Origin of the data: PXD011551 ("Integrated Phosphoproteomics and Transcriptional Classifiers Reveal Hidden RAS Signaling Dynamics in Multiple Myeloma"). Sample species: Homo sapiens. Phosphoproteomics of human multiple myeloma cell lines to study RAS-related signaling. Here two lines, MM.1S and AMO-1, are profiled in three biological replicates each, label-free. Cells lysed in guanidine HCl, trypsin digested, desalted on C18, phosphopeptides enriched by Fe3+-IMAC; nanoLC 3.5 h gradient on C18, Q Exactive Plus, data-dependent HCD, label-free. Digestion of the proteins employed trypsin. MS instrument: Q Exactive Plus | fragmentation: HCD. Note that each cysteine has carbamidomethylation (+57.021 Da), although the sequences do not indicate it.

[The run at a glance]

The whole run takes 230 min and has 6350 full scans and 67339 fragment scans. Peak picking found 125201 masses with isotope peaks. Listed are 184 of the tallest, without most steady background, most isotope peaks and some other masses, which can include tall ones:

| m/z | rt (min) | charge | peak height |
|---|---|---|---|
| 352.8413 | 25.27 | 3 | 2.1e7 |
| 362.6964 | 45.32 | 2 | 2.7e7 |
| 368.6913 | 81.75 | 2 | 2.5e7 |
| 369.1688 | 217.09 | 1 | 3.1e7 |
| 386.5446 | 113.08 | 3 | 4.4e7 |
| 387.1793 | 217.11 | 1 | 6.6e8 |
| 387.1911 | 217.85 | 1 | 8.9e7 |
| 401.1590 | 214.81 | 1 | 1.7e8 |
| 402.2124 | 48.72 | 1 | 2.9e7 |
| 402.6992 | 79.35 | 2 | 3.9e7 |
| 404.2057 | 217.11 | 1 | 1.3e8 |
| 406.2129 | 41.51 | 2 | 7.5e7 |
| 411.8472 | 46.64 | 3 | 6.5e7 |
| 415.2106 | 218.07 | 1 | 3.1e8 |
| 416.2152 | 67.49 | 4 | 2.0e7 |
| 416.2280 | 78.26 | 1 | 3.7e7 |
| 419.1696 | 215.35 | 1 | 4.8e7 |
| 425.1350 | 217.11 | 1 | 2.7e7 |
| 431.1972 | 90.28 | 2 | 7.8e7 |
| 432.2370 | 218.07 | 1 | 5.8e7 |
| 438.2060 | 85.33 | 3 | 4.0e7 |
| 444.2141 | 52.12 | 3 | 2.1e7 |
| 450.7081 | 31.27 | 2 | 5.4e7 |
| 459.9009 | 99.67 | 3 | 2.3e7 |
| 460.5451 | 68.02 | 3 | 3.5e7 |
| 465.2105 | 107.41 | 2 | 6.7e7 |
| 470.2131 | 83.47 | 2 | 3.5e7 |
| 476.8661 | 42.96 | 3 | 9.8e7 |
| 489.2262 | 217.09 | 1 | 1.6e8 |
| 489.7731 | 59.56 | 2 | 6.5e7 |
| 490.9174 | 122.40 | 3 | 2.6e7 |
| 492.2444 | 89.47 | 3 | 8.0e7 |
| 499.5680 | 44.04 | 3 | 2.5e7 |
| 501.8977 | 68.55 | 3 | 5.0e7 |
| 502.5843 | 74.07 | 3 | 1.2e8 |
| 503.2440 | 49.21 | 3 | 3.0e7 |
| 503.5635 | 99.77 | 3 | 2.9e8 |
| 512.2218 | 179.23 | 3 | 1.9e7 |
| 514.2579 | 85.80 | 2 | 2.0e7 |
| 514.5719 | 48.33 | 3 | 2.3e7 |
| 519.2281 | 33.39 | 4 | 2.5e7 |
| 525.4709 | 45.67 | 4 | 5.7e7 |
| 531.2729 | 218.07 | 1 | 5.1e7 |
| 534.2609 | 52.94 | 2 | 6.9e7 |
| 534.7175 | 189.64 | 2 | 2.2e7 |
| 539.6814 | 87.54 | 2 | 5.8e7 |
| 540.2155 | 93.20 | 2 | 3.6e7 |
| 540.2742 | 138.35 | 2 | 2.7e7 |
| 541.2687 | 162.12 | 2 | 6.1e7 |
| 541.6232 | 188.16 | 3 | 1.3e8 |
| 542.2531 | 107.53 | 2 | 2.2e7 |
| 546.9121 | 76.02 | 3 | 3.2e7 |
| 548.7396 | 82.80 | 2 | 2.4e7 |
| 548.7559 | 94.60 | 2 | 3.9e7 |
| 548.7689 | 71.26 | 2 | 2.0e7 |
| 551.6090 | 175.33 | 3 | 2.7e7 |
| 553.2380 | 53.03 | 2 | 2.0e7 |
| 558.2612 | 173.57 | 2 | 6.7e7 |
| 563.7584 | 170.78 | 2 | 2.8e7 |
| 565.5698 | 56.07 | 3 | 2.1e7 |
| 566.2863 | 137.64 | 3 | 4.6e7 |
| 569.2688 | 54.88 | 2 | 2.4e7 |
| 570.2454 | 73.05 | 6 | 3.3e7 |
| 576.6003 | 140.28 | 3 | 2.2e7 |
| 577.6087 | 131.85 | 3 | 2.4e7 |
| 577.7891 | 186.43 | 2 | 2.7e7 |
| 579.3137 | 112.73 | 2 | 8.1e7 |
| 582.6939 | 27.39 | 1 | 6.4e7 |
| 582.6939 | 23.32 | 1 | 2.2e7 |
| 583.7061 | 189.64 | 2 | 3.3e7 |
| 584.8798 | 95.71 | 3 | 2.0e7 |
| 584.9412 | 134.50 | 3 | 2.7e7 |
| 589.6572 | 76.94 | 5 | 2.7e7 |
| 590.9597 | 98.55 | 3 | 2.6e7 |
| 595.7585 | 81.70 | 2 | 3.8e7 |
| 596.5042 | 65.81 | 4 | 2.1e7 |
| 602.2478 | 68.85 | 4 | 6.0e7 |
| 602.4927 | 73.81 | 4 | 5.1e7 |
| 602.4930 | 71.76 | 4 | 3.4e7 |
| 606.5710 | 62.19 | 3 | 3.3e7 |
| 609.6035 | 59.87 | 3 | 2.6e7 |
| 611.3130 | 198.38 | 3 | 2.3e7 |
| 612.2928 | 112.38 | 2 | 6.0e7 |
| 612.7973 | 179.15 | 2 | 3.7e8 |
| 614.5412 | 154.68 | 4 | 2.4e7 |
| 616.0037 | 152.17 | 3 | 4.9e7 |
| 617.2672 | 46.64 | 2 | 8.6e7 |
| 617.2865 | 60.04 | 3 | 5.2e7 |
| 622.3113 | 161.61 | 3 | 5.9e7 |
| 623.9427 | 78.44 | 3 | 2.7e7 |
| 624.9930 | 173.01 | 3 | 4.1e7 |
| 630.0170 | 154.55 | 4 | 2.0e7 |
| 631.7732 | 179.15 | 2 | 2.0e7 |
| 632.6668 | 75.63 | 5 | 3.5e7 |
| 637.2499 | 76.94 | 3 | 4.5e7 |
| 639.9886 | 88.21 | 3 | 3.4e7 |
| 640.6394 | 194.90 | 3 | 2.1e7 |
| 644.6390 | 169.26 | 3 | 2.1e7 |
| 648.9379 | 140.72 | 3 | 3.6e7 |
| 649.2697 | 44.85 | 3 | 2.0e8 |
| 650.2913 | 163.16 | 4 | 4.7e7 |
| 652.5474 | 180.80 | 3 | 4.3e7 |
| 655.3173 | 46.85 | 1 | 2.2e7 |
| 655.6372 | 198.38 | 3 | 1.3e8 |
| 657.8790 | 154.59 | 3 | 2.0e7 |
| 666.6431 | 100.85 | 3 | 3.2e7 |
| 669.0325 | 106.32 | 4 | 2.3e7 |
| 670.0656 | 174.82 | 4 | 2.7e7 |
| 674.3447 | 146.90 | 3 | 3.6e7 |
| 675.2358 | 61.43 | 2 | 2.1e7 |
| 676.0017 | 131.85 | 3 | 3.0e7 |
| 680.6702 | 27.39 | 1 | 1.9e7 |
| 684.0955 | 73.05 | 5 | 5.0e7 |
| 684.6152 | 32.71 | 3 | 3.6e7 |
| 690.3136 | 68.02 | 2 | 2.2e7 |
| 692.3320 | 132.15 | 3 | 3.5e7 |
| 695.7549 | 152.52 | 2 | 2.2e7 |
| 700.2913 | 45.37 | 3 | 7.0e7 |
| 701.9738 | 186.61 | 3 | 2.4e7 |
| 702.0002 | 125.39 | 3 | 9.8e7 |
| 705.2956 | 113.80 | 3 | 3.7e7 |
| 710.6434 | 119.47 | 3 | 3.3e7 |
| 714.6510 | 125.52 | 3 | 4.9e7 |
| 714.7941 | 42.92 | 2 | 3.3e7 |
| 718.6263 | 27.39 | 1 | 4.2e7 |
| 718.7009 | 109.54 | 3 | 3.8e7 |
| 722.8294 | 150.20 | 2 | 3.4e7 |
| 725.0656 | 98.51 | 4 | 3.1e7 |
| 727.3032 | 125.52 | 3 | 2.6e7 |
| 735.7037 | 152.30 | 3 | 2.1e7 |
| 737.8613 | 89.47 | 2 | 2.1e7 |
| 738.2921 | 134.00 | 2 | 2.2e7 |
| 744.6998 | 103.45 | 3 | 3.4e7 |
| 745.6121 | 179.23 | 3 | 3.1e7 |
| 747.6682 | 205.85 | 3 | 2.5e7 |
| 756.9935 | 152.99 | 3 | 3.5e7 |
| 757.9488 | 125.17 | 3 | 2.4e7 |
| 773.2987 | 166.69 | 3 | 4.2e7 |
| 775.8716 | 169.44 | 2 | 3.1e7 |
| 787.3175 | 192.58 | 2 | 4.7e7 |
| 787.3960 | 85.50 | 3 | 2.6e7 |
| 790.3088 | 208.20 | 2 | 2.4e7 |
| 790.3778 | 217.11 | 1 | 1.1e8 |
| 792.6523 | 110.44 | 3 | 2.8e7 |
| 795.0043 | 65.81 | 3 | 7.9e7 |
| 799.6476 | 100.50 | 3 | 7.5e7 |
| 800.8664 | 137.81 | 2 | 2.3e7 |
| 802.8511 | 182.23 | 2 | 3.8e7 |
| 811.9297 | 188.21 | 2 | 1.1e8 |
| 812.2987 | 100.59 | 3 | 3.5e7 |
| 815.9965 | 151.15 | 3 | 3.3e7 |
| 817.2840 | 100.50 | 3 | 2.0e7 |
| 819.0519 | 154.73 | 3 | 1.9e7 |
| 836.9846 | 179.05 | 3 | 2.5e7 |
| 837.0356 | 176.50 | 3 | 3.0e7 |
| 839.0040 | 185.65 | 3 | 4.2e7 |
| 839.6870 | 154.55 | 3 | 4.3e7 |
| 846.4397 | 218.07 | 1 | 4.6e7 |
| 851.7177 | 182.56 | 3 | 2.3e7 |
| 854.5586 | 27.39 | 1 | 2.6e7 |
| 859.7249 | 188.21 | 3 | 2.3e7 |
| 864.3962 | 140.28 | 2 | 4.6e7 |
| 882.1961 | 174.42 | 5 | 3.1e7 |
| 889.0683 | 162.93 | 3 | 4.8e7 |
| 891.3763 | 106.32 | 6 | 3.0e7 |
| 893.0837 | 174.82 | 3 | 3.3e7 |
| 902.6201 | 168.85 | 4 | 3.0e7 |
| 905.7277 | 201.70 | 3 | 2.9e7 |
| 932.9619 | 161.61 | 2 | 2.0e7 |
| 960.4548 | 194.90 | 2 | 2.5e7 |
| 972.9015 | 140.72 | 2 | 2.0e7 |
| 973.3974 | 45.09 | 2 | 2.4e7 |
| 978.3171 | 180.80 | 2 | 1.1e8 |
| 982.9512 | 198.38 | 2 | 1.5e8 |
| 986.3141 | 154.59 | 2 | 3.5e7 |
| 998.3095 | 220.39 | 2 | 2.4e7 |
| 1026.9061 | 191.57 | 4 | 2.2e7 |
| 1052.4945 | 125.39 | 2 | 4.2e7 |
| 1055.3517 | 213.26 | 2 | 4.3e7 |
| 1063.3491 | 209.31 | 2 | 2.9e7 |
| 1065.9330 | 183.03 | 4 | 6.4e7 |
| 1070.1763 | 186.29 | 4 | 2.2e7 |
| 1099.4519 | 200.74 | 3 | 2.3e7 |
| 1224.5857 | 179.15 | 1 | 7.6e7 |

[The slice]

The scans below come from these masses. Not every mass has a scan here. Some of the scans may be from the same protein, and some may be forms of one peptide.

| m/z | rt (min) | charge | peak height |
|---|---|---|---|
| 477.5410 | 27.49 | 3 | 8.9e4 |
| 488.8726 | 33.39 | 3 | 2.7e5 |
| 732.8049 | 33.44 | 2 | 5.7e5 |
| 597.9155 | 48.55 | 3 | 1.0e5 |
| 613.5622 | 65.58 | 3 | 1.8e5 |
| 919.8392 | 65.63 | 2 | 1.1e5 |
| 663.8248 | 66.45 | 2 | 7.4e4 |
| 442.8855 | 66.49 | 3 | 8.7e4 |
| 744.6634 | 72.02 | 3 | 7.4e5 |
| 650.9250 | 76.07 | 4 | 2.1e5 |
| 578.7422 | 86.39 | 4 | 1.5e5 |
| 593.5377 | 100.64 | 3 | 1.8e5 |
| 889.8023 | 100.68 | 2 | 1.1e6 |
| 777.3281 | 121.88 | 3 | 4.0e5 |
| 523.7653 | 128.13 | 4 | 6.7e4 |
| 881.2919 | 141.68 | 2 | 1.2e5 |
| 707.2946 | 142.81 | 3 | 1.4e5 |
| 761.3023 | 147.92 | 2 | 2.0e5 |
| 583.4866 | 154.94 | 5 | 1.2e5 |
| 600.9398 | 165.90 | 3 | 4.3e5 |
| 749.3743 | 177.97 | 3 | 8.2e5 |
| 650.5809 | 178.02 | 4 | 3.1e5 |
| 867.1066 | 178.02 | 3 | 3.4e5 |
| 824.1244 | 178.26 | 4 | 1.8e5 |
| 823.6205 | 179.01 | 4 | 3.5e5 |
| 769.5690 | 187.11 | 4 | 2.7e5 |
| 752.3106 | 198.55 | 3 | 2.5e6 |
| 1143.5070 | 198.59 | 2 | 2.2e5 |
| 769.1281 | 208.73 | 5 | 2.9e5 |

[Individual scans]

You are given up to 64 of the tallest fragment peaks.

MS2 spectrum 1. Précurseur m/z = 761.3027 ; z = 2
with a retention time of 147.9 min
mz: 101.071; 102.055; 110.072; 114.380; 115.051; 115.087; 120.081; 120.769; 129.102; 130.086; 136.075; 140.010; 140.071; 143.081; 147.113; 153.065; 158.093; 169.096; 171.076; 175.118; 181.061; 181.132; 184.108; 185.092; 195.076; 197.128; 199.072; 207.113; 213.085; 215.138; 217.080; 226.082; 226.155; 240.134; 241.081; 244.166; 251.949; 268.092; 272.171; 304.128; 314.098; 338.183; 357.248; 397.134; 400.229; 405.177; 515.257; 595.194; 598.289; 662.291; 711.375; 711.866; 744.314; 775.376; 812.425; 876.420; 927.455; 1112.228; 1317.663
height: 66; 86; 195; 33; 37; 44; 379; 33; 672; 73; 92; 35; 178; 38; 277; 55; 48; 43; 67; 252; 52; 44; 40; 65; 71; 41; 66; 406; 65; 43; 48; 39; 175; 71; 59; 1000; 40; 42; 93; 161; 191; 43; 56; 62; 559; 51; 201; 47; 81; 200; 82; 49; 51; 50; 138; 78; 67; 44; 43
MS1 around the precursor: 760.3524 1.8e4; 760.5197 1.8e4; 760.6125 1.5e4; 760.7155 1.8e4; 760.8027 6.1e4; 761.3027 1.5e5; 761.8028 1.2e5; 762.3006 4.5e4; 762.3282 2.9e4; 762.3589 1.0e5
Candidate: SFS(+79.97)EDTLM(+15.99)DGPAR [0.55]; S(+79.97)FSEDTLM(+15.99)DGPAR [0.40]
The peaks do not settle the modification site.
Explained peaks, taking the likeliest candidate: {"y1": 175.118, "y4": 400.229, "y5": 515.257, "y6": 662.291, "y7": 775.376, "y8": 876.420, "y1-NH3": 158.093, "y6-CH4SO": 598.289, "y7-CH4SO": 711.375, "y8-CH4SO": 812.425, "y9-CH4SO": 927.455, "b3-H3PO4": 304.128, "a2": 207.113, "imm. E": 102.055, "imm. F": 120.081}

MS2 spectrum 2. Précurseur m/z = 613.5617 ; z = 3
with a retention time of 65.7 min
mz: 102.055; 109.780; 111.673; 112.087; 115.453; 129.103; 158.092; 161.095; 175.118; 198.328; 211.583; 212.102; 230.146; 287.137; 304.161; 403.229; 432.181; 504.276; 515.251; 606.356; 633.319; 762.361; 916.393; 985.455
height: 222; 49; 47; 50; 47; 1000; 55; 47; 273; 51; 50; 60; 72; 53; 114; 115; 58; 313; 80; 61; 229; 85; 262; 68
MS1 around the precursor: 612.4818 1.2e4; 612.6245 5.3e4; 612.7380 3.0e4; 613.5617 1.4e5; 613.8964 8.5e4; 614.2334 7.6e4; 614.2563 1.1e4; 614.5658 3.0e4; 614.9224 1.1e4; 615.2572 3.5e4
Candidate: TKDDS(+79.97)EPS(+79.97)GEETVER [0.85]; T(+79.97)KDDSEPS(+79.97)GEETVER [0.10]
The peaks do not settle the modification site.
Explained peaks, taking the likeliest candidate: {"y1": 175.118, "y2": 304.161, "y3": 403.229, "y4": 504.276, "y5": 633.319, "y6": 762.361, "b2": 230.146, "y1-NH3": 158.092, "y2-NH3": 287.137, "y9-H3PO4": 985.455, "imm. E": 102.055, "imm. R-NH3": 112.087}

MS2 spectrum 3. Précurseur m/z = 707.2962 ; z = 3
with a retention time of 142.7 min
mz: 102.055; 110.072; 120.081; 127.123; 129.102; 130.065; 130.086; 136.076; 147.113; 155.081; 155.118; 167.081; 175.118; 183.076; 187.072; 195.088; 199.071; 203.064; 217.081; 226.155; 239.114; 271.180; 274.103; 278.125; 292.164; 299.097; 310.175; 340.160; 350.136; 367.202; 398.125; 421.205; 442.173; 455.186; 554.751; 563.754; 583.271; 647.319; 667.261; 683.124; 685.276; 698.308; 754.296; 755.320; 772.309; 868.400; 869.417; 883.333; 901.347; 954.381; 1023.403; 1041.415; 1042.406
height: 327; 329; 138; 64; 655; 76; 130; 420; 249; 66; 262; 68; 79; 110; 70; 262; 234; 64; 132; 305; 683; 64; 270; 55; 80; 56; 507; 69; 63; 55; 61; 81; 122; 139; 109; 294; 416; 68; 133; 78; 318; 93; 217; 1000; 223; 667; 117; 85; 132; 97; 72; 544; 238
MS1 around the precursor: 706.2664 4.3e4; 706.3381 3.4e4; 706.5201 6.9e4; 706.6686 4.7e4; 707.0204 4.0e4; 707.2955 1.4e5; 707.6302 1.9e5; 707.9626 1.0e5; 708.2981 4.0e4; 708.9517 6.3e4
Candidate: THTDTESEAS(+79.97)ILGDSGEYK [0.95]
Explained peaks: {"y1": 147.113, "y2": 310.175, "y5": 583.271, "y7": 755.320, "y8": 868.400, "b2": 239.114, "b3": 340.160, "b4": 455.186, "b6": 685.276, "b7": 772.309, "b8": 901.347, "y1-H2O": 129.102, "y1-NH3": 130.086, "y2-H2O": 292.164, "y3-H2O": 421.205, "b6-H2O": 667.261, "b7-H2O": 754.296, "b8-H2O": 883.333, "b8-H2O^2": 442.173, "b9-H2O": 954.381, "b10-H3PO4": 1041.415, "int. GE": 187.072, "int. TD-H2O": 199.071, "int. DS": 203.064, "int. TD": 217.081, "int. SGE": 274.103, "int. GEY": 350.136, "imm. E": 102.055, "imm. H": 110.072, "imm. Y": 136.076}

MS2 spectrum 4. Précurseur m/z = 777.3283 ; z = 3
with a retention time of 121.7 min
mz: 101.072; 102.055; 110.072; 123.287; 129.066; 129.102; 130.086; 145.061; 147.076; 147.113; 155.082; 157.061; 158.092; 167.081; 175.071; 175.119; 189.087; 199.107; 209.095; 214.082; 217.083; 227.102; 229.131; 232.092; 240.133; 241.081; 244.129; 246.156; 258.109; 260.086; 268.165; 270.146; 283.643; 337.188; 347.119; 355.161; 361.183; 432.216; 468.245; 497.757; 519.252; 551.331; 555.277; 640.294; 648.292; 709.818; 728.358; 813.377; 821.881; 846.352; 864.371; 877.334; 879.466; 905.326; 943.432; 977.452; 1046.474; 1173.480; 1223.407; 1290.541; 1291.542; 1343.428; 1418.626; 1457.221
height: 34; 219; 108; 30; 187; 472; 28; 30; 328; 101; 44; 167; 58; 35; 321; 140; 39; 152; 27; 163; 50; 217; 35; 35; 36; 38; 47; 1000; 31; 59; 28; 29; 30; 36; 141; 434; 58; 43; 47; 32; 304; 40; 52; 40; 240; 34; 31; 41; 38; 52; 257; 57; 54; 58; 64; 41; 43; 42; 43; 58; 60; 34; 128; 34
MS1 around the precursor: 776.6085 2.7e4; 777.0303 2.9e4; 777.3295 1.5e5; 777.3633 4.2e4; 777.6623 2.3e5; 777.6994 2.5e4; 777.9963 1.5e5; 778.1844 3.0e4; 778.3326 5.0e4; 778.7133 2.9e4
Candidate: SSGDPEQIKEDS(+79.97)LSEESADAR [0.99]
Explained peaks: {"y1": 175.119, "y2": 246.156, "y3": 361.183, "y4": 432.216, "y5": 519.252, "y6": 648.292, "y8": 864.371, "y9": 977.452, "b2": 175.071, "b3": 232.092, "b4": 347.119, "y1-NH3": 158.092, "y2-NH3": 229.131, "y8-H2O": 846.352, "y10-H3PO4": 1046.474, "y12-H3PO4": 1290.541, "y13-H3PO4": 1418.626, "y13-H3PO4^2": 709.818, "b2-H2O": 157.061, "b3-H2O": 214.082, "a2": 147.076, "int. SG": 145.061, "int. SE-CO": 189.087, "int. PE-CO": 199.107, "int. SE": 217.083, "int. PE": 227.102, "int. EQ": 258.109, "int. SGD": 260.086, "int. PEQ": 355.161, "int. PEQI": 468.245, "imm. Q": 101.072, "imm. E": 102.055, "y12-H3PO4 iso1": 1291.542}

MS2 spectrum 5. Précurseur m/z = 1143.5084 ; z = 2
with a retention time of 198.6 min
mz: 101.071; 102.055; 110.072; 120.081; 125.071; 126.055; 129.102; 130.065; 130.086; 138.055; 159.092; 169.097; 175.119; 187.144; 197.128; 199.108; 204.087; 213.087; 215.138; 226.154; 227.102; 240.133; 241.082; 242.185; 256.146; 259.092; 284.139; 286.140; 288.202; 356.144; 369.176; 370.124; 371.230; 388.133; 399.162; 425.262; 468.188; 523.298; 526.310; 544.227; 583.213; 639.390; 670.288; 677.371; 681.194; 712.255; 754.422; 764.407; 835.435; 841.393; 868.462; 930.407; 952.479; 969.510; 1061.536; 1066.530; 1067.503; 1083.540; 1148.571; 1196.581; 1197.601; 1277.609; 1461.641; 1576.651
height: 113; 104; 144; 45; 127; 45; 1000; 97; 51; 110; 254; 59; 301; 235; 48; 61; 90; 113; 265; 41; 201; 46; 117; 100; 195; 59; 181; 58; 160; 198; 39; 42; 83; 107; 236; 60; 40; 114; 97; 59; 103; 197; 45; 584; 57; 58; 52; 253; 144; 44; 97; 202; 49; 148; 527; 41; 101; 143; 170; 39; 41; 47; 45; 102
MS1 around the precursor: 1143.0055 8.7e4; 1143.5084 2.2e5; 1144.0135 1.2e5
Candidate: TLLPWDS(+79.97)DESPEASPGPPGPR selected as M+1 [0.99]
Explained peaks: {"y1": 175.119, "y5": 523.298, "y7": 677.371, "y8": 764.407, "y9": 835.435, "y11": 1061.536, "y12": 1148.571, "y13": 1277.609, "b2": 215.138, "y18-H3PO4^2": 930.407, "b2-H2O": 197.128, "a2": 187.144, "int. PWD": 399.162, "int. PWDS(+79.97)D": 681.194, "imm. E": 102.055, "imm. W": 159.092}

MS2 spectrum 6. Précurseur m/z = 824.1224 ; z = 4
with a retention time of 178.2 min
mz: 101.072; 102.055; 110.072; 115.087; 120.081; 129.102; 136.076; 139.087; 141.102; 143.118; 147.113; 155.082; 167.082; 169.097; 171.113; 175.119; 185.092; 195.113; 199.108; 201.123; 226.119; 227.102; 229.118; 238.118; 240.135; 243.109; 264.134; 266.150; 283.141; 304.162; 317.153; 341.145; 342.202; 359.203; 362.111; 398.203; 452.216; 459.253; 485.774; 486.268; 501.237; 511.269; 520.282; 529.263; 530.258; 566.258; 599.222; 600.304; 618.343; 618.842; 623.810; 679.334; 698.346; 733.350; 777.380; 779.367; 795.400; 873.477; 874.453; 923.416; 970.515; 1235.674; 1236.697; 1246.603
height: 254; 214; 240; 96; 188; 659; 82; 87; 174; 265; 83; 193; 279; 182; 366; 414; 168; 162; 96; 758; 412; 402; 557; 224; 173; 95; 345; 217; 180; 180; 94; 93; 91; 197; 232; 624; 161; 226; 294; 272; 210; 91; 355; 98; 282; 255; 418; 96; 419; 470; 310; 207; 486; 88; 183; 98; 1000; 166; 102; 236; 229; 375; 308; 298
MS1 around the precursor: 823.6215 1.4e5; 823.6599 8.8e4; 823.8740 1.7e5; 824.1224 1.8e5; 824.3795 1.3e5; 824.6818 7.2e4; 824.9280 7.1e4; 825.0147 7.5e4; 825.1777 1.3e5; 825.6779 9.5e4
Candidate: VAESAAAAPQGGPELPPS(+79.97)PAS(+79.97)PPEQPPAPEER selected as M+2 [0.85]; something unlisted [0.15]
Explained peaks: {"y1": 175.119, "y2": 304.162, "y4": 530.258, "y6": 698.346, "y7": 795.400, "y7^2": 398.203, "y11": 1246.603, "y11^2": 623.810, "b2": 171.113, "b6": 529.263, "b7": 600.304, "a2": 143.118, "int. AAP": 240.135, "int. QGG": 243.109, "int. PPA": 266.150, "int. PQG": 283.141, "int. GGPE": 341.145, "int. PPS(+79.97)": 362.111, "int. PPEQ": 452.216, "int. PQGGPE": 566.258, "imm. Q": 101.072, "imm. E": 102.055}

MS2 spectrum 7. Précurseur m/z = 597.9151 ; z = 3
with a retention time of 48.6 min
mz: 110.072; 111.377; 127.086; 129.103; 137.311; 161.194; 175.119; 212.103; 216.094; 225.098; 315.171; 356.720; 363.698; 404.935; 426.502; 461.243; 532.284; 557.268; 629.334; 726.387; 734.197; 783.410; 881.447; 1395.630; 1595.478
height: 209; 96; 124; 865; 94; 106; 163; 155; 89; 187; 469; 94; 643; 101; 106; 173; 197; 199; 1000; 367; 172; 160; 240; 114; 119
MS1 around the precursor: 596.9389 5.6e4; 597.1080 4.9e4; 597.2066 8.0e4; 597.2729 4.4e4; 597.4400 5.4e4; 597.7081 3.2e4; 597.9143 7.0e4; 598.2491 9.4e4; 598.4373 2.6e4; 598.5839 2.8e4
Candidate: HSSTGDS(+79.97)ADAGPPAAGSAR [0.35]; HSS(+79.97)TGDSADAGPPAAGSAR [0.35]; HSST(+79.97)GDSADAGPPAAGSAR [0.15]
The peaks do not settle the modification site.
Explained peaks, taking the likeliest candidate: {"y1": 175.119, "y5": 461.243, "y6": 532.284, "y7": 629.334, "y7^2": 315.171, "y8": 726.387, "y8^2": 363.698, "y9": 783.410, "b2": 225.098, "imm. H": 110.072}

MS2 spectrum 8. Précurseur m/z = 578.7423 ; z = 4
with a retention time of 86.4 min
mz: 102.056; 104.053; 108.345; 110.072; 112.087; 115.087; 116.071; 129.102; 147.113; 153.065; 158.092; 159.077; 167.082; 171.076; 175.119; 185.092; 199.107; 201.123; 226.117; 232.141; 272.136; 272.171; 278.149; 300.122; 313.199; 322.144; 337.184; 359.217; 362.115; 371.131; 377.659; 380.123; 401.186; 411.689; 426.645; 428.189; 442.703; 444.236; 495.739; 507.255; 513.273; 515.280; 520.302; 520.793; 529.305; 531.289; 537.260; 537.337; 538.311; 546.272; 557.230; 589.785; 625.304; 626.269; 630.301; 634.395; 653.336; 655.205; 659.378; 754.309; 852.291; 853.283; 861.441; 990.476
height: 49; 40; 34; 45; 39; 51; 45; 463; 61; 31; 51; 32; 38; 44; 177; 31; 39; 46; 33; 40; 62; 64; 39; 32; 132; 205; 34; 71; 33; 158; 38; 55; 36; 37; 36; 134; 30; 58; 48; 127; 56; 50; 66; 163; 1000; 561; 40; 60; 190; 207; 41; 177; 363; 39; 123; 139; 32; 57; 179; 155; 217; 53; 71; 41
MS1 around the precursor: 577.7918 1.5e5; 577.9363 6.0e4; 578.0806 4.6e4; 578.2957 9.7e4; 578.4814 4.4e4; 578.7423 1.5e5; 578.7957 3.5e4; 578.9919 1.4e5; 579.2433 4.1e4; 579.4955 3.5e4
Candidate: RDS(+79.97)SES(+79.97)QLASTESDKPTTGR [0.60]; RDSS(+79.97)ES(+79.97)QLASTESDKPTTGR [0.40]
The peaks do not settle the modification site.
Explained peaks, taking the likeliest candidate: {"y1": 175.119, "y2": 232.141, "y5": 531.289, "y6": 659.378, "y8": 861.441, "y9": 990.476, "y9^2": 495.739, "y10^2": 546.272, "y11^2": 589.785, "y12^2": 625.304, "b2": 272.136, "b5": 655.205, "y1-NH3": 158.092, "y5-H2O": 513.273, "y10-H2O^2": 537.260, "b4-H3PO4": 428.189, "b5-H3PO4": 557.230, "b7-H3PO4": 852.291, "b7-H3PO4^2": 426.645, "imm. E": 102.056, "imm. R-NH3": 112.087}

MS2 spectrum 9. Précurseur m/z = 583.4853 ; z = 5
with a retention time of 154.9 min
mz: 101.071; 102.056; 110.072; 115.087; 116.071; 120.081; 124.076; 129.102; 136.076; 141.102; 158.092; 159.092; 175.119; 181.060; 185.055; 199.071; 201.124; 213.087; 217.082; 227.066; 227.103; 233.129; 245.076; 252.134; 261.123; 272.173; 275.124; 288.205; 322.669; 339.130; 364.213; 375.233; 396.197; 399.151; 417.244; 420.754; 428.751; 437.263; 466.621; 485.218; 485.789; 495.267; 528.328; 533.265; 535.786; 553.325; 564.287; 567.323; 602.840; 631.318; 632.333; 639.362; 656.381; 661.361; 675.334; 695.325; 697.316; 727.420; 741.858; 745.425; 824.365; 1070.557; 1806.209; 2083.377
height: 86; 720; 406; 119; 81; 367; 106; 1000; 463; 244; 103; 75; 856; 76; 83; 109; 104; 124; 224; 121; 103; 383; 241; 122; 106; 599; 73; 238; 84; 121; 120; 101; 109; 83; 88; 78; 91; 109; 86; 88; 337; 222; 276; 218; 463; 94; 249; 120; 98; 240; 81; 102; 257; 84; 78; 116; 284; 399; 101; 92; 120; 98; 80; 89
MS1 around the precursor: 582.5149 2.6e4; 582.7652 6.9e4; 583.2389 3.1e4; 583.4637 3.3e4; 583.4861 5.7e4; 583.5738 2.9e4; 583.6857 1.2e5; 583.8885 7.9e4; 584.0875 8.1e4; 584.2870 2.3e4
Candidate: KKKPDYLPYAEDES(+79.97)VDDLAQQKPR [0.99]
Explained peaks: {"y1": 175.119, "y2": 272.173, "y4": 528.328, "y5": 656.381, "y6": 727.420, "y6^2": 364.213, "y7^2": 420.754, "y9": 1070.557, "y9^2": 535.786, "b2^2": 129.102, "b7^2": 437.263, "b8^2": 485.789, "b9^2": 567.323, "b10^2": 602.840, "y1-NH3": 158.092, "y5-NH3": 639.362, "y13-H3PO4^2": 741.858, "b7-NH3^2": 428.751, "int. PD": 213.087, "int. ED-CO": 217.082, "int. ED-H2O": 227.066, "int. PY-CO": 233.129, "int. ED": 245.076, "int. PY": 261.123, "imm. Q": 101.071, "imm. E": 102.056, "imm. Y": 136.076}

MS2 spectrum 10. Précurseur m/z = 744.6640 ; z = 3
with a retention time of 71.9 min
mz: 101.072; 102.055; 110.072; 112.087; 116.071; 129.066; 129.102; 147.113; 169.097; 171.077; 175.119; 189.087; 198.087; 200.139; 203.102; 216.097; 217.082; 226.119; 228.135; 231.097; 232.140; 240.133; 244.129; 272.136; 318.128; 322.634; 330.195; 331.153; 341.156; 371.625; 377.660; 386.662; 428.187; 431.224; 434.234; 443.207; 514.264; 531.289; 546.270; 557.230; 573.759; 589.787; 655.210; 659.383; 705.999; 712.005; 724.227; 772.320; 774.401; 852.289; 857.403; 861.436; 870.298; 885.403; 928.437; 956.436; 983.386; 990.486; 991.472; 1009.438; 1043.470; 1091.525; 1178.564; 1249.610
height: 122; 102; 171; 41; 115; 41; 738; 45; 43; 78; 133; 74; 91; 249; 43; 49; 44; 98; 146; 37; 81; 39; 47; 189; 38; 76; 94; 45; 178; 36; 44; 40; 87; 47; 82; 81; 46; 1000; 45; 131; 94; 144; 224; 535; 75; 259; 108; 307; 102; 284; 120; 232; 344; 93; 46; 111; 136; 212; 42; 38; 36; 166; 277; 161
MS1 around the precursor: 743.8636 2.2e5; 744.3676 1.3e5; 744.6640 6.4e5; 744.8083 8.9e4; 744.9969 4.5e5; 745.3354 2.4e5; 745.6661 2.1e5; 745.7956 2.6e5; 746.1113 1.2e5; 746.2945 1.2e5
Candidate: RDS(+79.97)SESQLASTESDKPTTGR [0.75]; RDSS(+79.97)ESQLASTESDKPTTGR [0.25]
The peaks do not settle the modification site.
Explained peaks, taking the likeliest candidate: {"y1": 175.119, "y2": 232.140, "y4": 434.234, "y5": 531.289, "y6": 659.383, "y6^2": 330.195, "y8": 861.436, "y8^2": 431.224, "y9": 990.486, "y10": 1091.525, "y10^2": 546.270, "y11": 1178.564, "y11^2": 589.787, "y12": 1249.610, "b2": 272.136, "b5": 655.210, "b6^2": 371.625, "b7": 870.298, "b8": 983.386, "y5-NH3": 514.264, "b3-H3PO4": 341.156, "b4-H3PO4": 428.187, "b5-H3PO4": 557.230, "b6-H2O": 724.227, "b6-H3PO4^2": 322.634, "b7-H3PO4": 772.320, "b7-H2O": 852.289, "b7-H3PO4^2": 386.662, "b8-H3PO4": 885.403, "b8-H3PO4^2": 443.207, "b9-H3PO4": 956.436, "b10-H3PO4": 1043.470, "parent-H3PO4^3": 712.005, "int. ST-H2O": 171.077, "int. ST": 189.087, "int. SQ-H2O": 198.087, "int. TT": 203.102, "int. SQ": 216.097, "int. SE": 217.082, "int. TE": 231.097, "int. DK": 244.129, "int. STE": 318.128, "imm. Q": 101.072, "imm. E": 102.055, "imm. R-NH3": 112.087}

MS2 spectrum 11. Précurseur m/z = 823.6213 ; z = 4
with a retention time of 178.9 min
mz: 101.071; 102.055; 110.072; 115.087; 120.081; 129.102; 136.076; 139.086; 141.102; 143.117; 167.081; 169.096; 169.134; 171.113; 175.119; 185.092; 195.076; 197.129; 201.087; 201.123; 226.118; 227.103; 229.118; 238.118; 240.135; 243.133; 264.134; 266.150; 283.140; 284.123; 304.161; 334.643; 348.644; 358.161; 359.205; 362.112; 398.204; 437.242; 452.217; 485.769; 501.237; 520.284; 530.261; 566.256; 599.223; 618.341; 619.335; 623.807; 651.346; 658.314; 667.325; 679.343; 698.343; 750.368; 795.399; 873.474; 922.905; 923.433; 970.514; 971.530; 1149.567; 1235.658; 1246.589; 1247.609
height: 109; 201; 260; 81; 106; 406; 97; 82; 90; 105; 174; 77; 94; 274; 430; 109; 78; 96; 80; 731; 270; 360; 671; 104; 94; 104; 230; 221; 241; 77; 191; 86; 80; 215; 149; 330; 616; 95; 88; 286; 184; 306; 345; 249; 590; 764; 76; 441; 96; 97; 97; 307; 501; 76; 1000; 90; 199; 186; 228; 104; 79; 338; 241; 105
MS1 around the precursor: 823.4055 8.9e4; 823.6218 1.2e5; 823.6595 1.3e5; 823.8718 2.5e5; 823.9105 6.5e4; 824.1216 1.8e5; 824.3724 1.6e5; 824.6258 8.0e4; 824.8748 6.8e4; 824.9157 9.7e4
Candidate: VAESAAAAPQGGPELPPS(+79.97)PAS(+79.97)PPEQPPAPEER [0.45]; VAES(+79.97)AAAAPQGGPELPPS(+79.97)PASPPEQPPAPEER [0.30]; VAES(+79.97)AAAAPQGGPELPPSPAS(+79.97)PPEQPPAPEER [0.15]
The peaks do not settle the modification site.
Explained peaks, taking the likeliest candidate: {"y1": 175.119, "y2": 304.161, "y4": 530.261, "y6": 698.343, "y7": 795.399, "y7^2": 398.204, "y11^2": 623.807, "b2": 171.113, "y12-H3PO4^2": 658.314, "y17-H3PO4^2": 922.905, "a2": 143.117, "int. AAP": 240.135, "int. PPA": 266.150, "int. PQG": 283.140, "int. GPE": 284.123, "int. PPS(+79.97)": 362.112, "int. PELP": 437.242, "int. PPEQ": 452.217, "int. PQGGPE": 566.256, "imm. Q": 101.071, "imm. E": 102.055}

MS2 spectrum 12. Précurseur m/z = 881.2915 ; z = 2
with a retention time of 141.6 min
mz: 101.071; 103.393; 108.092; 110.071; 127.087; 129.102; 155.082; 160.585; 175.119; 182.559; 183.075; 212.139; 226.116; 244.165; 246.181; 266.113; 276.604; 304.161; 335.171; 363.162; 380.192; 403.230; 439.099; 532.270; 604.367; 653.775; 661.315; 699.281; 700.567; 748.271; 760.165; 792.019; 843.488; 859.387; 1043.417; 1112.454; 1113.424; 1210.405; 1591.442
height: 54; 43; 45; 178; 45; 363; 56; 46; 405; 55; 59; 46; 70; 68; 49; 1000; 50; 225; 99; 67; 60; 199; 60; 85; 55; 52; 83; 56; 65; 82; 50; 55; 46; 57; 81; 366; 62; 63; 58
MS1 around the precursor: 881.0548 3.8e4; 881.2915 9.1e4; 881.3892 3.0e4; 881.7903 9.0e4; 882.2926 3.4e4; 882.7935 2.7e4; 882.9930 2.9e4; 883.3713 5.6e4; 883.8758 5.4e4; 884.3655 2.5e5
Candidate: (-17.03)-QGPPCS(+79.97)DS(+79.97)EEEVER [0.99]
Explained peaks: {"y1": 175.119, "y2": 304.161, "y3": 403.230, "y4": 532.270, "y5": 661.315, "b3": 266.113, "b4": 363.162, "y7-H3PO4": 859.387, "y12-H3PO4^2": 748.271, "a4": 335.171, "int. GP-CO": 127.087, "int. GP": 155.082, "imm. Q": 101.071}

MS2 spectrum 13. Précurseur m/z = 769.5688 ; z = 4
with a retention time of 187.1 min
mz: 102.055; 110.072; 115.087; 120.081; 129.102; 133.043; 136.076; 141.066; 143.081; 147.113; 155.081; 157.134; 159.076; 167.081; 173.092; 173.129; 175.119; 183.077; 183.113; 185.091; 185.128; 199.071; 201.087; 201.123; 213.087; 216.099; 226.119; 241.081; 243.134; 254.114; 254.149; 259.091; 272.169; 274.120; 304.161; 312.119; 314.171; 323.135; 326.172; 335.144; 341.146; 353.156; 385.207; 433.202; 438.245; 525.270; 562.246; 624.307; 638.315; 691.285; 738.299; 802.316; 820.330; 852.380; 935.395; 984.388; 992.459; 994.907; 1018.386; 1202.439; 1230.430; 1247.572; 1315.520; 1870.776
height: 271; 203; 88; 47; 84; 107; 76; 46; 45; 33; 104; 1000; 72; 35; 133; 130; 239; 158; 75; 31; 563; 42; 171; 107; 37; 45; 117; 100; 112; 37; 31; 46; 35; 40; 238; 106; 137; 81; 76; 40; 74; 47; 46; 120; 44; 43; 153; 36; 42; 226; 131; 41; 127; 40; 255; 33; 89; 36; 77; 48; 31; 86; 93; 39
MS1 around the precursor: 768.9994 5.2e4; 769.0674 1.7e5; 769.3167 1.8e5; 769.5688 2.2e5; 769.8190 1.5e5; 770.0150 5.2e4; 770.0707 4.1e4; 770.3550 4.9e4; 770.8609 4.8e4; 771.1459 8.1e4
Candidate: ALEAASLSQHPPSLCIS(+79.97)DS(+79.97)EEEEEER selected as M+2 [0.25]; ALEAAS(+79.97)LSQHPPSLCISDS(+79.97)EEEEEER selected as M+2 [0.15]; ALEAASLSQHPPS(+79.97)LCISDS(+79.97)EEEEEER selected as M+2 [0.15]; ALEAASLS(+79.97)QHPPSLCISDS(+79.97)EEEEEER selected as M+2 [0.10]; something unlisted [0.35]
The peaks do not settle the modification site.
Explained peaks, taking the likeliest candidate: {"y1": 175.119, "y2": 304.161, "y3": 433.202, "y4": 562.246, "y5": 691.285, "y6": 820.330, "b2": 185.128, "b3": 314.171, "b4": 385.207, "y6-H2O": 802.316, "y8-H3PO4": 1018.386, "y16-H3PO4^2": 984.388, "b6-H2O": 525.270, "a2": 157.134, "int. AA-CO": 115.087, "int. AS-H2O": 141.066, "int. AA": 143.081, "int. AS": 159.076, "int. PS-H2O": 167.081, "int. EA-CO": 173.092, "int. SL-CO": 173.129, "int. EA-H2O": 183.077, "int. SL-H2O": 183.113, "int. PS": 185.091, "int. EA": 201.087, "int. SL": 201.123, "int. SQ": 216.099, "int. EE-H2O": 241.081, "int. LE": 243.134, "int. EE": 259.091, "int. LC": 274.120, "int. SQH-H2O": 335.144, "int. SQH": 353.156, "imm. E": 102.055, "imm. H": 110.072, "imm. C(cam)": 133.043}

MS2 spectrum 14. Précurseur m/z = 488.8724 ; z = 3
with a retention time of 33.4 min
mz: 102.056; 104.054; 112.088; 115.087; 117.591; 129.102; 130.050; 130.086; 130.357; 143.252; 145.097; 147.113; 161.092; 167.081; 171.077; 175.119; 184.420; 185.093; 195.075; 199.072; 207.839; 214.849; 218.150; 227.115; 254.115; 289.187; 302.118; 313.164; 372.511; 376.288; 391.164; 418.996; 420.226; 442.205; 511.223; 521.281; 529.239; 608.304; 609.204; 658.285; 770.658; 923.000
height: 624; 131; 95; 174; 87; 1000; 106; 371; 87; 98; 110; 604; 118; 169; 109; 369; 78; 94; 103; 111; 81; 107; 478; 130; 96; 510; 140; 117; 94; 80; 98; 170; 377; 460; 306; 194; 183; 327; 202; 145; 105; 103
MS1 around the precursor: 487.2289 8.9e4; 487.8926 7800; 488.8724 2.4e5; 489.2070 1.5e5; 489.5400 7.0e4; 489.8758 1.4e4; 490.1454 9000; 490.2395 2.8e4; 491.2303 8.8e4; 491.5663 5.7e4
Candidate: SRS(+79.97)ESETSTMAAK [0.85]; S(+79.97)RSESETSTMAAK [0.10]
The peaks do not settle the modification site.
Explained peaks, taking the likeliest candidate: {"y1": 147.113, "y2": 218.150, "y3": 289.187, "y3^2": 145.097, "y4": 420.226, "y5": 521.281, "y6": 608.304, "y1-H2O": 129.102, "y1-NH3": 130.086, "b2-NH3": 227.115, "b3-H3PO4": 313.164, "b4-H3PO4": 442.205, "b5-H3PO4": 529.239, "b5-H2O": 609.204, "b6-H3PO4": 658.285, "int. STMA": 391.164, "imm. E": 102.056, "imm. M": 104.054, "imm. R-NH3": 112.088}

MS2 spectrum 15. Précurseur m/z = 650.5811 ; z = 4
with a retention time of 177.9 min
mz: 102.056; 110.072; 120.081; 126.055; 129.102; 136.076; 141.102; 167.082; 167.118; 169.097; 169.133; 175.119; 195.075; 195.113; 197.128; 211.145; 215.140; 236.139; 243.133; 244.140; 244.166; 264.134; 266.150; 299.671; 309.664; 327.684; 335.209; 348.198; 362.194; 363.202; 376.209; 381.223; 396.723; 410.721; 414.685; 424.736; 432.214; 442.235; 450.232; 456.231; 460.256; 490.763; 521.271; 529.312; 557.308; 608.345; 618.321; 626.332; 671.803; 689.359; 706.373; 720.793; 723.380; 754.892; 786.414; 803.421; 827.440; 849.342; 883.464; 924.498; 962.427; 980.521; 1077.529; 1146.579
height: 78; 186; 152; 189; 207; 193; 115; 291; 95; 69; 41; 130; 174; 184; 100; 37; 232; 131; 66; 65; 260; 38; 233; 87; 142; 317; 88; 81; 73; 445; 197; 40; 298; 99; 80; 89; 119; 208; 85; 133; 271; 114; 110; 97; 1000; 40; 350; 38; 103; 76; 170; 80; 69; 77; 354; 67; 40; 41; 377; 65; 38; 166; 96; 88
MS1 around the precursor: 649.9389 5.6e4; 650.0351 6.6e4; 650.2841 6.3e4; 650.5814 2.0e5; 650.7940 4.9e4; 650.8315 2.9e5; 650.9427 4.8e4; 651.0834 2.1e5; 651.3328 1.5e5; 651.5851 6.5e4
Candidate: ELPPPPPAPPPPPAPS(+79.97)PPPAPATSSR [0.98]
Explained peaks: {"y1": 175.119, "y4": 450.232, "y5": 521.271, "y6": 618.321, "y6^2": 309.664, "y7": 689.359, "y8": 786.414, "y9": 883.464, "y9^2": 442.235, "y10": 980.521, "y10^2": 490.763, "b2": 243.133, "y2-H2O": 244.140, "y15-H3PO4^2": 706.373, "y16-H3PO4^2": 754.892, "y17-H3PO4^2": 803.421, "a1": 102.056, "a2": 215.140, "int. PPA": 266.150, "int. PPPA": 363.202, "int. PPPPA": 460.256, "int. PPPPPA": 557.308}

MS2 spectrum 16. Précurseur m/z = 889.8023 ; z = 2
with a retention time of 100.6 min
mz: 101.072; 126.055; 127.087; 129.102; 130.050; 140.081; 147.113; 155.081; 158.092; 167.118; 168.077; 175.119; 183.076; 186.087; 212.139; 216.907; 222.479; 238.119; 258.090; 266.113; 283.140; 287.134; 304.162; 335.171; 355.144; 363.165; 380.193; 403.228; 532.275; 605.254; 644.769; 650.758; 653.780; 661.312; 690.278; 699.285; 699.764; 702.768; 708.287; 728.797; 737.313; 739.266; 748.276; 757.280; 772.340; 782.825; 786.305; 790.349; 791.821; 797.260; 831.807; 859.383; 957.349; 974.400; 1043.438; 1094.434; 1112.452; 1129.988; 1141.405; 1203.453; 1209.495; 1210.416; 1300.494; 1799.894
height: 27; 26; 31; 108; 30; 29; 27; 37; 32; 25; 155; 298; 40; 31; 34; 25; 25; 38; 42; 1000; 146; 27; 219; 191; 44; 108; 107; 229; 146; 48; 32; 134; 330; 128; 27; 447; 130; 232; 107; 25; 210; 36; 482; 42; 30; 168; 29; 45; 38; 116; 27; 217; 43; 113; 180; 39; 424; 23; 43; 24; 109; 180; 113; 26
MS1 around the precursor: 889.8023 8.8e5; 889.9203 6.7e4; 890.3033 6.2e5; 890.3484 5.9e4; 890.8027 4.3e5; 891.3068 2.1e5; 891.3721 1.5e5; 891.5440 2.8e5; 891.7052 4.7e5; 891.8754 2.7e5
Against scan 12, this peptide measures about 17.02 Da heavier. Shared peaks include that scan's y1, y2, y3, y4 and y5. Moved by the same mass: that scan's b3 to 283.140, b4 to 380.193.
Candidate: QGPPCS(+79.97)DS(+79.97)EEEVER [0.99]
Explained peaks: {"y1": 175.119, "y2": 304.162, "y3": 403.228, "y4": 532.275, "y5": 661.312, "y6": 790.349, "y7": 957.349, "y12^2": 797.260, "b2": 186.087, "b3": 283.140, "b4": 380.193, "y2-NH3": 287.134, "y6-H2O": 772.340, "y7-H3PO4": 859.383, "y8-H3PO4": 974.400, "y9-H3PO4": 1141.405, "y12-H3PO4^2": 748.276, "b2-H2O": 168.077, "b3-NH3": 266.113, "b4-NH3": 363.165, "a1": 101.072, "a2": 158.092, "int. GP-CO": 127.087, "int. GP": 155.081, "int. PC": 258.090, "int. PPC": 355.144}

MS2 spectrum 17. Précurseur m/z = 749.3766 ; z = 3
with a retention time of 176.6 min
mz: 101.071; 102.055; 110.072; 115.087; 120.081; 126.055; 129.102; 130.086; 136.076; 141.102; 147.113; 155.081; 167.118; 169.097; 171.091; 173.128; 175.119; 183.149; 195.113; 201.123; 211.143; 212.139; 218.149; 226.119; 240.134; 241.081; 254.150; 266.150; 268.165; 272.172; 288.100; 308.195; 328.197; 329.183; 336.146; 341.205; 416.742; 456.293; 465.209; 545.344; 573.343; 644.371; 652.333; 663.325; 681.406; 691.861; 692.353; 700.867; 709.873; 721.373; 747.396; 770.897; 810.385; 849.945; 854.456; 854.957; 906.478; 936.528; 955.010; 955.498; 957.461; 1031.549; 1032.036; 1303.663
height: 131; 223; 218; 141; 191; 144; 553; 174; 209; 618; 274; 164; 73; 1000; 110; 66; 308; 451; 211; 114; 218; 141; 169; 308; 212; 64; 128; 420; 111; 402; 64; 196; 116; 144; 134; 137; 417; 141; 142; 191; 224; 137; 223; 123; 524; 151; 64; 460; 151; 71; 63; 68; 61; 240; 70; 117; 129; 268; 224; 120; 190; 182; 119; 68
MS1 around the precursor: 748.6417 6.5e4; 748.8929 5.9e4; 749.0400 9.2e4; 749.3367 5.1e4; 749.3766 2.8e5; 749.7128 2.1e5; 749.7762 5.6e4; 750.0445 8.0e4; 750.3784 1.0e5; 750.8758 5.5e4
Candidate: APAPLGTVADSLRAS(+79.97)DGQLQAK [0.65]; APAPLGTVADS(+79.97)LRASDGQLQAK [0.25]
The peaks do not settle the modification site.
Explained peaks, taking the likeliest candidate: {"y1": 147.113, "y2": 218.149, "y6": 644.371, "b2": 169.097, "b3": 240.134, "y1-H2O": 129.102, "y1-NH3": 130.086, "y2-NH3": 201.123, "y3-H2O": 328.197, "y3-NH3": 329.183, "y14-H3PO4^2": 721.373, "y17-H3PO4^2": 849.945, "y18-H3PO4^2": 906.478, "y19-H3PO4^2": 955.010, "a2": 141.102, "a3": 212.139, "int. PAP": 266.150, "int. PLG": 268.165, "imm. Q": 101.071}

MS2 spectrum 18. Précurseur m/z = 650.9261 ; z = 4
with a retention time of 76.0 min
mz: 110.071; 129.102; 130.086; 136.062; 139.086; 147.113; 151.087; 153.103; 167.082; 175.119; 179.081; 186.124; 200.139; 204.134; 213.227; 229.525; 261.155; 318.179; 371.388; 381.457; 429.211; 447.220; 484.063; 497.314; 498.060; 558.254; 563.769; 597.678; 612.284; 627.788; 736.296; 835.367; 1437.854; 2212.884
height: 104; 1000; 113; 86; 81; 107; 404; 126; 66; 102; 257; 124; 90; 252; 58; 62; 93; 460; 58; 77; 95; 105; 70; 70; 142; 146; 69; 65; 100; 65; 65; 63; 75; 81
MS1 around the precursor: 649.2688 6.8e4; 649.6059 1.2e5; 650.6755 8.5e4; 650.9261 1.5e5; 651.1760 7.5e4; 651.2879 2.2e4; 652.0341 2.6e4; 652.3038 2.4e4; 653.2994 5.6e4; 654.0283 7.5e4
Candidate: unknown

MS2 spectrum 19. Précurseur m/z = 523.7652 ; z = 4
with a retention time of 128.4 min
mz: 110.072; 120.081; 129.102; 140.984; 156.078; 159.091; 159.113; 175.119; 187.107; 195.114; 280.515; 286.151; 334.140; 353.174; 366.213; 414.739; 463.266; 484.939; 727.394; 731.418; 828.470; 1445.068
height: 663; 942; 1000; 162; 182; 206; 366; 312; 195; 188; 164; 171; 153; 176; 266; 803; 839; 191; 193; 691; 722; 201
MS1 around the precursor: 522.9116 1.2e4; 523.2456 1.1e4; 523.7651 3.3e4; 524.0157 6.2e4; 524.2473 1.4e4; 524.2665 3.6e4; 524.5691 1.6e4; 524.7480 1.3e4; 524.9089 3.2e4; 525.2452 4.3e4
Candidate: VSTFSGRS(+79.97)PPAPPPYKAPR [0.55]; VSTFS(+79.97)GRSPPAPPPYKAPR [0.20]; VST(+79.97)FSGRSPPAPPPYKAPR [0.15]
The peaks do not settle the modification site.
Explained peaks, taking the likeliest candidate: {"y1": 175.119, "y6": 731.418, "y6^2": 366.213, "y7": 828.470, "y7^2": 414.739, "y8^2": 463.266, "b2": 187.107, "a2": 159.113, "int. PP": 195.114, "imm. F": 120.081}

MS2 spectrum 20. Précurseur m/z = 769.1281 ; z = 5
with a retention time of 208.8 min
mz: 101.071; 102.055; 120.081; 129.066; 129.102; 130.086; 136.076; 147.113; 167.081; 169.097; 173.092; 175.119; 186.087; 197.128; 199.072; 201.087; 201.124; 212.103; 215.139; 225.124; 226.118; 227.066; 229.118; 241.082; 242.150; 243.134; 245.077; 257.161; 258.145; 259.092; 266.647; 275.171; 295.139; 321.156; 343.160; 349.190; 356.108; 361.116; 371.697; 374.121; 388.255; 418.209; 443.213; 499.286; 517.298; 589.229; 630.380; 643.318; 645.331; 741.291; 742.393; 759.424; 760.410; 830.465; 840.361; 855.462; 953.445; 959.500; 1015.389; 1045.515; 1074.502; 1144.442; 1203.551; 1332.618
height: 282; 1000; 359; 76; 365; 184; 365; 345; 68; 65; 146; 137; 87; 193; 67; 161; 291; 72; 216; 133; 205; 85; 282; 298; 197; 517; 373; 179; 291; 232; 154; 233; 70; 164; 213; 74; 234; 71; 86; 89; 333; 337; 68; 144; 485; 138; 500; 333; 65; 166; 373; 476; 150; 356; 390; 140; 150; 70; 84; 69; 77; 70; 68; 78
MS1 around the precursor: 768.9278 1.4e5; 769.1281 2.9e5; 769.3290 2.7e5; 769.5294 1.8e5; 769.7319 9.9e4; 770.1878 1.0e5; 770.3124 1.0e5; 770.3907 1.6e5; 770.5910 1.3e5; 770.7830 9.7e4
Candidate: VENMDIS(+79.97)DEEEGGAPPPGS(+79.97)PQVLEEDEAELELQK selected as M+1 [0.90]
Explained peaks: {"y1": 147.113, "y2": 275.171, "y3": 388.255, "y4": 517.298, "y5": 630.380, "y6": 759.424, "y7": 830.465, "y8": 959.500, "y11": 1332.618, "b2": 229.118, "b3": 343.160, "b5": 589.229, "y1-H2O": 129.102, "y1-NH3": 130.086, "y2-H2O": 257.161, "y2-NH3": 258.145, "y4-H2O": 499.286, "y6-NH3": 742.393, "y6-NH3^2": 371.697, "y19-H3PO4^2": 1045.515, "b10-H3PO4": 1144.442, "a2": 201.124, "int. GGA": 186.087, "int. GAP": 226.118, "int. PPPG": 349.190, "int. DEE-H2O": 356.108, "int. NMD": 361.116, "int. DEE": 374.121, "int. EAEL": 443.213, "imm. Q": 101.071, "imm. E": 102.055}

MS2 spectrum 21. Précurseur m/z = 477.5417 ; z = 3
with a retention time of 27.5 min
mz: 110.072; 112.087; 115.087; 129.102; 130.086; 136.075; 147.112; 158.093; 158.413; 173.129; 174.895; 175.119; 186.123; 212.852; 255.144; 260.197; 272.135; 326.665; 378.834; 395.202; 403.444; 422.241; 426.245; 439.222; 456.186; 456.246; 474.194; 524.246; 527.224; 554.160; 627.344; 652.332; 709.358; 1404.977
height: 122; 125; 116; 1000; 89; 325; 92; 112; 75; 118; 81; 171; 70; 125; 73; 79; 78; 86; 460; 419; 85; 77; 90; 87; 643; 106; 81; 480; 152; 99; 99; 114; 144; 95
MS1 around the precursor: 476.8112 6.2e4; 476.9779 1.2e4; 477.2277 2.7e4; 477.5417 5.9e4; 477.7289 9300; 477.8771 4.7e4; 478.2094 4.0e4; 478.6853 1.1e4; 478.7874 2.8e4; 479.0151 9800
Candidate: RDS(+79.97)DAPGKEGYR [0.99]
Explained peaks: {"y1": 175.119, "y3": 395.202, "y4": 524.246, "y5": 652.332, "y6": 709.358, "y8^2": 439.222, "b2": 272.135, "b4": 554.160, "y1-NH3": 158.093, "b4-H3PO4": 456.186, "b5-H3PO4": 527.224, "int. GK": 186.123, "imm. R-NH3": 112.087, "imm. Y": 136.075}

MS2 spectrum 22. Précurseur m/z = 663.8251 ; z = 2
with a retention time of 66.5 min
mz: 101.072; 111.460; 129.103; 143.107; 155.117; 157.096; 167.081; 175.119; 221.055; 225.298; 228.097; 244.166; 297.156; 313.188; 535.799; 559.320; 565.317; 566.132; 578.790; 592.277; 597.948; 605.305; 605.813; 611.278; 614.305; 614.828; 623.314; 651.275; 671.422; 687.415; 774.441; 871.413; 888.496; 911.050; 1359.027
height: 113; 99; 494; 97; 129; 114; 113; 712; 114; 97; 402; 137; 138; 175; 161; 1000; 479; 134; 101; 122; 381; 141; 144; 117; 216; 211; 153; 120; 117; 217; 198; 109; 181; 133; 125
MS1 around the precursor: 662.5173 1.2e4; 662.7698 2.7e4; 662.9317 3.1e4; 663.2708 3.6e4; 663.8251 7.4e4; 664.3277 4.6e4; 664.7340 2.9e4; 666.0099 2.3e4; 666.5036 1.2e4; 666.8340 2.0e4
Candidate: SAS(+79.97)LNSKPSSLR [0.90]; S(+79.97)ASLNSKPSSLR [0.05]
The peaks do not settle the modification site.
Explained peaks, taking the likeliest candidate: {"y1": 175.119, "y5": 559.320, "y6": 687.415, "y7": 774.441, "y8": 888.496, "y10-H3PO4^2": 535.799, "b3-H3PO4": 228.097, "int. SKP": 313.188}

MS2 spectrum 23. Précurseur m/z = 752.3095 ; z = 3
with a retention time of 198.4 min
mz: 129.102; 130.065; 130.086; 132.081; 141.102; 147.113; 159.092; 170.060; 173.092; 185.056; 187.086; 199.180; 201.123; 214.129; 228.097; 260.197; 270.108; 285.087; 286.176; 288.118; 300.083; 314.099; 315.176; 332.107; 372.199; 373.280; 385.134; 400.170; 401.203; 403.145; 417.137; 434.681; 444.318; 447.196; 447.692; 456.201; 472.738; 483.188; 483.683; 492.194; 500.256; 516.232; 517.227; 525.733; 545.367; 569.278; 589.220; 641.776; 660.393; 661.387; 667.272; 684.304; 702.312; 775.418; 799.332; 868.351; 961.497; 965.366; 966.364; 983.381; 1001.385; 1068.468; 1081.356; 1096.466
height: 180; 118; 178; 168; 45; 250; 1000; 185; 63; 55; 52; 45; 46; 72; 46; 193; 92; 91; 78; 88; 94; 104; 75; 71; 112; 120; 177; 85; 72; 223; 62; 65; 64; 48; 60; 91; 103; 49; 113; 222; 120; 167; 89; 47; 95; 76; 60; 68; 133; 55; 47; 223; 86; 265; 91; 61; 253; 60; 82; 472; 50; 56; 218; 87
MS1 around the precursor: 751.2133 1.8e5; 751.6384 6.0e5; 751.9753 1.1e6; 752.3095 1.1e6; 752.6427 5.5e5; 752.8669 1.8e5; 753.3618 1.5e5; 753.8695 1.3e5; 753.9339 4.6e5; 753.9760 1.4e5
Candidate: unidentified

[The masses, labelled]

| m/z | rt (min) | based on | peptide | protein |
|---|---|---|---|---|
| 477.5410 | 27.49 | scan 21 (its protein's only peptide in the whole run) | RDS(+79.97)DAPGKEGYR | PHF13 (rests on one peptide) |
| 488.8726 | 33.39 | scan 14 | SRS(+79.97)ESETSTMAAK (site uncertain) | ARK2N |
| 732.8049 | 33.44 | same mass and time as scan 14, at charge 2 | SRS(+79.97)ESETSTMAAK (site uncertain) | ARK2N |
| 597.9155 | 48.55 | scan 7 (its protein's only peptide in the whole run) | HSSTGDS(+79.97)ADAGPPAAGSAR (site uncertain) | CRACD (rests on one peptide) |
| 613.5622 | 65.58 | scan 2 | TKDDS(+79.97)EPS(+79.97)GEETVER (site uncertain) | IRAG2 |
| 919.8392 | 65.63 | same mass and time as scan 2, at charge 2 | TKDDS(+79.97)EPS(+79.97)GEETVER (site uncertain) | IRAG2 |
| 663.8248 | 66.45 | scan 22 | SAS(+79.97)LNSKPSSLR (site uncertain) | IRAG2 |
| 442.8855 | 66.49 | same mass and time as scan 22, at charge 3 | SAS(+79.97)LNSKPSSLR (site uncertain) | IRAG2 |
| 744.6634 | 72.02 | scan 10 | RDS(+79.97)SESQLASTESDKPTTGR (site uncertain) | ARK2N |
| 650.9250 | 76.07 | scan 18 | not assigned | - |
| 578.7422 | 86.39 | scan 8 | RDS(+79.97)SES(+79.97)QLASTESDKPTTGR (site uncertain) | ARK2N |
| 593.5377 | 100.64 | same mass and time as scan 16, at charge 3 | QGPPCS(+79.97)DS(+79.97)EEEVER | RRP8 |
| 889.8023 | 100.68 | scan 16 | QGPPCS(+79.97)DS(+79.97)EEEVER | RRP8 |
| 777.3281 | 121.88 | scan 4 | SSGDPEQIKEDS(+79.97)LSEESADAR | RIOK2 |
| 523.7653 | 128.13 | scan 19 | VSTFSGRS(+79.97)PPAPPPYKAPR (site uncertain) | KMT2B |
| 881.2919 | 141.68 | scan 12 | (-17.03)-QGPPCS(+79.97)DS(+79.97)EEEVER | RRP8 |
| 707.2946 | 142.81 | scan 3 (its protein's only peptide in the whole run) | THTDTESEAS(+79.97)ILGDSGEYK | PTRH2 (rests on one peptide) |
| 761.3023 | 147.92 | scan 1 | SFS(+79.97)EDTLM(+15.99)DGPAR (site uncertain) | SH2D3A |
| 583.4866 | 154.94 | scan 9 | KKKPDYLPYAEDES(+79.97)VDDLAQQKPR | SART1 |
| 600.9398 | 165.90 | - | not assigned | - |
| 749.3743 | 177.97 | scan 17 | APAPLGTVADSLRAS(+79.97)DGQLQAK (site uncertain) | SH2D3A |
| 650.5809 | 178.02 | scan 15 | ELPPPPPAPPPPPAPS(+79.97)PPPAPATSSR | KMT2B |
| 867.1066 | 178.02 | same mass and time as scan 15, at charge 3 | ELPPPPPAPPPPPAPS(+79.97)PPPAPATSSR | KMT2B |
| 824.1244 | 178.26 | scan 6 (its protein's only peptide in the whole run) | VAESAAAAPQGGPELPPS(+79.97)PAS(+79.97)PPEQPPAPEER selected as M+2 | PWWP2A (rests on one peptide) |
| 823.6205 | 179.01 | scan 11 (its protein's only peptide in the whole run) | VAESAAAAPQGGPELPPS(+79.97)PAS(+79.97)PPEQPPAPEER (site uncertain) | PWWP2A (rests on one peptide) |
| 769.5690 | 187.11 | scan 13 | ALEAASLSQHPPSLCIS(+79.97)DS(+79.97)EEEEEER selected as M+2 (only a guess) | RRP8, if the peptide is right |
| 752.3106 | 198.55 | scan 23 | not assigned | - |
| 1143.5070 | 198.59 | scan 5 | TLLPWDS(+79.97)DESPEASPGPPGPR selected as M+1 | KMT2B |
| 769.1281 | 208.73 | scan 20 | VENMDIS(+79.97)DEEEGGAPPPGS(+79.97)PQVLEEDEAELELQK selected as M+1 | SART1 |

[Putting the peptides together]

- Scans 1 and 17: 2 peptides of SH2 domain-containing protein 3A (SH2D3A, Q9BRG2). These scans cover residues 123-135 and 187-208 of its 576 residues.
- Scans 2 and 22: 2 peptides of Inositol 1,4,5-triphosphate receptor associated 2 (IRAG2, Q12912). These scans cover residues 361-372 and 440-454 of its 555 residues.
- Scans 5, 15 and 19: 3 peptides of Histone-lysine N-methyltransferase 2B (KMT2B, Q9UMN6). These scans cover residues 617-642, 1026-1046 and 2281-2299 of its 2715 residues.
- Scans 8, 10 and 14: 2 peptides of Protein ARK2N (ARK2N, Q96B23). These scans cover residues 64-83 and 143-155 of its 404 residues.
- Scans 9 and 20: 2 peptides of U4/U6.U5 tri-snRNP-associated protein 1 (SART1, O43290). These scans cover residues 308-331 and 468-501 of its 800 residues.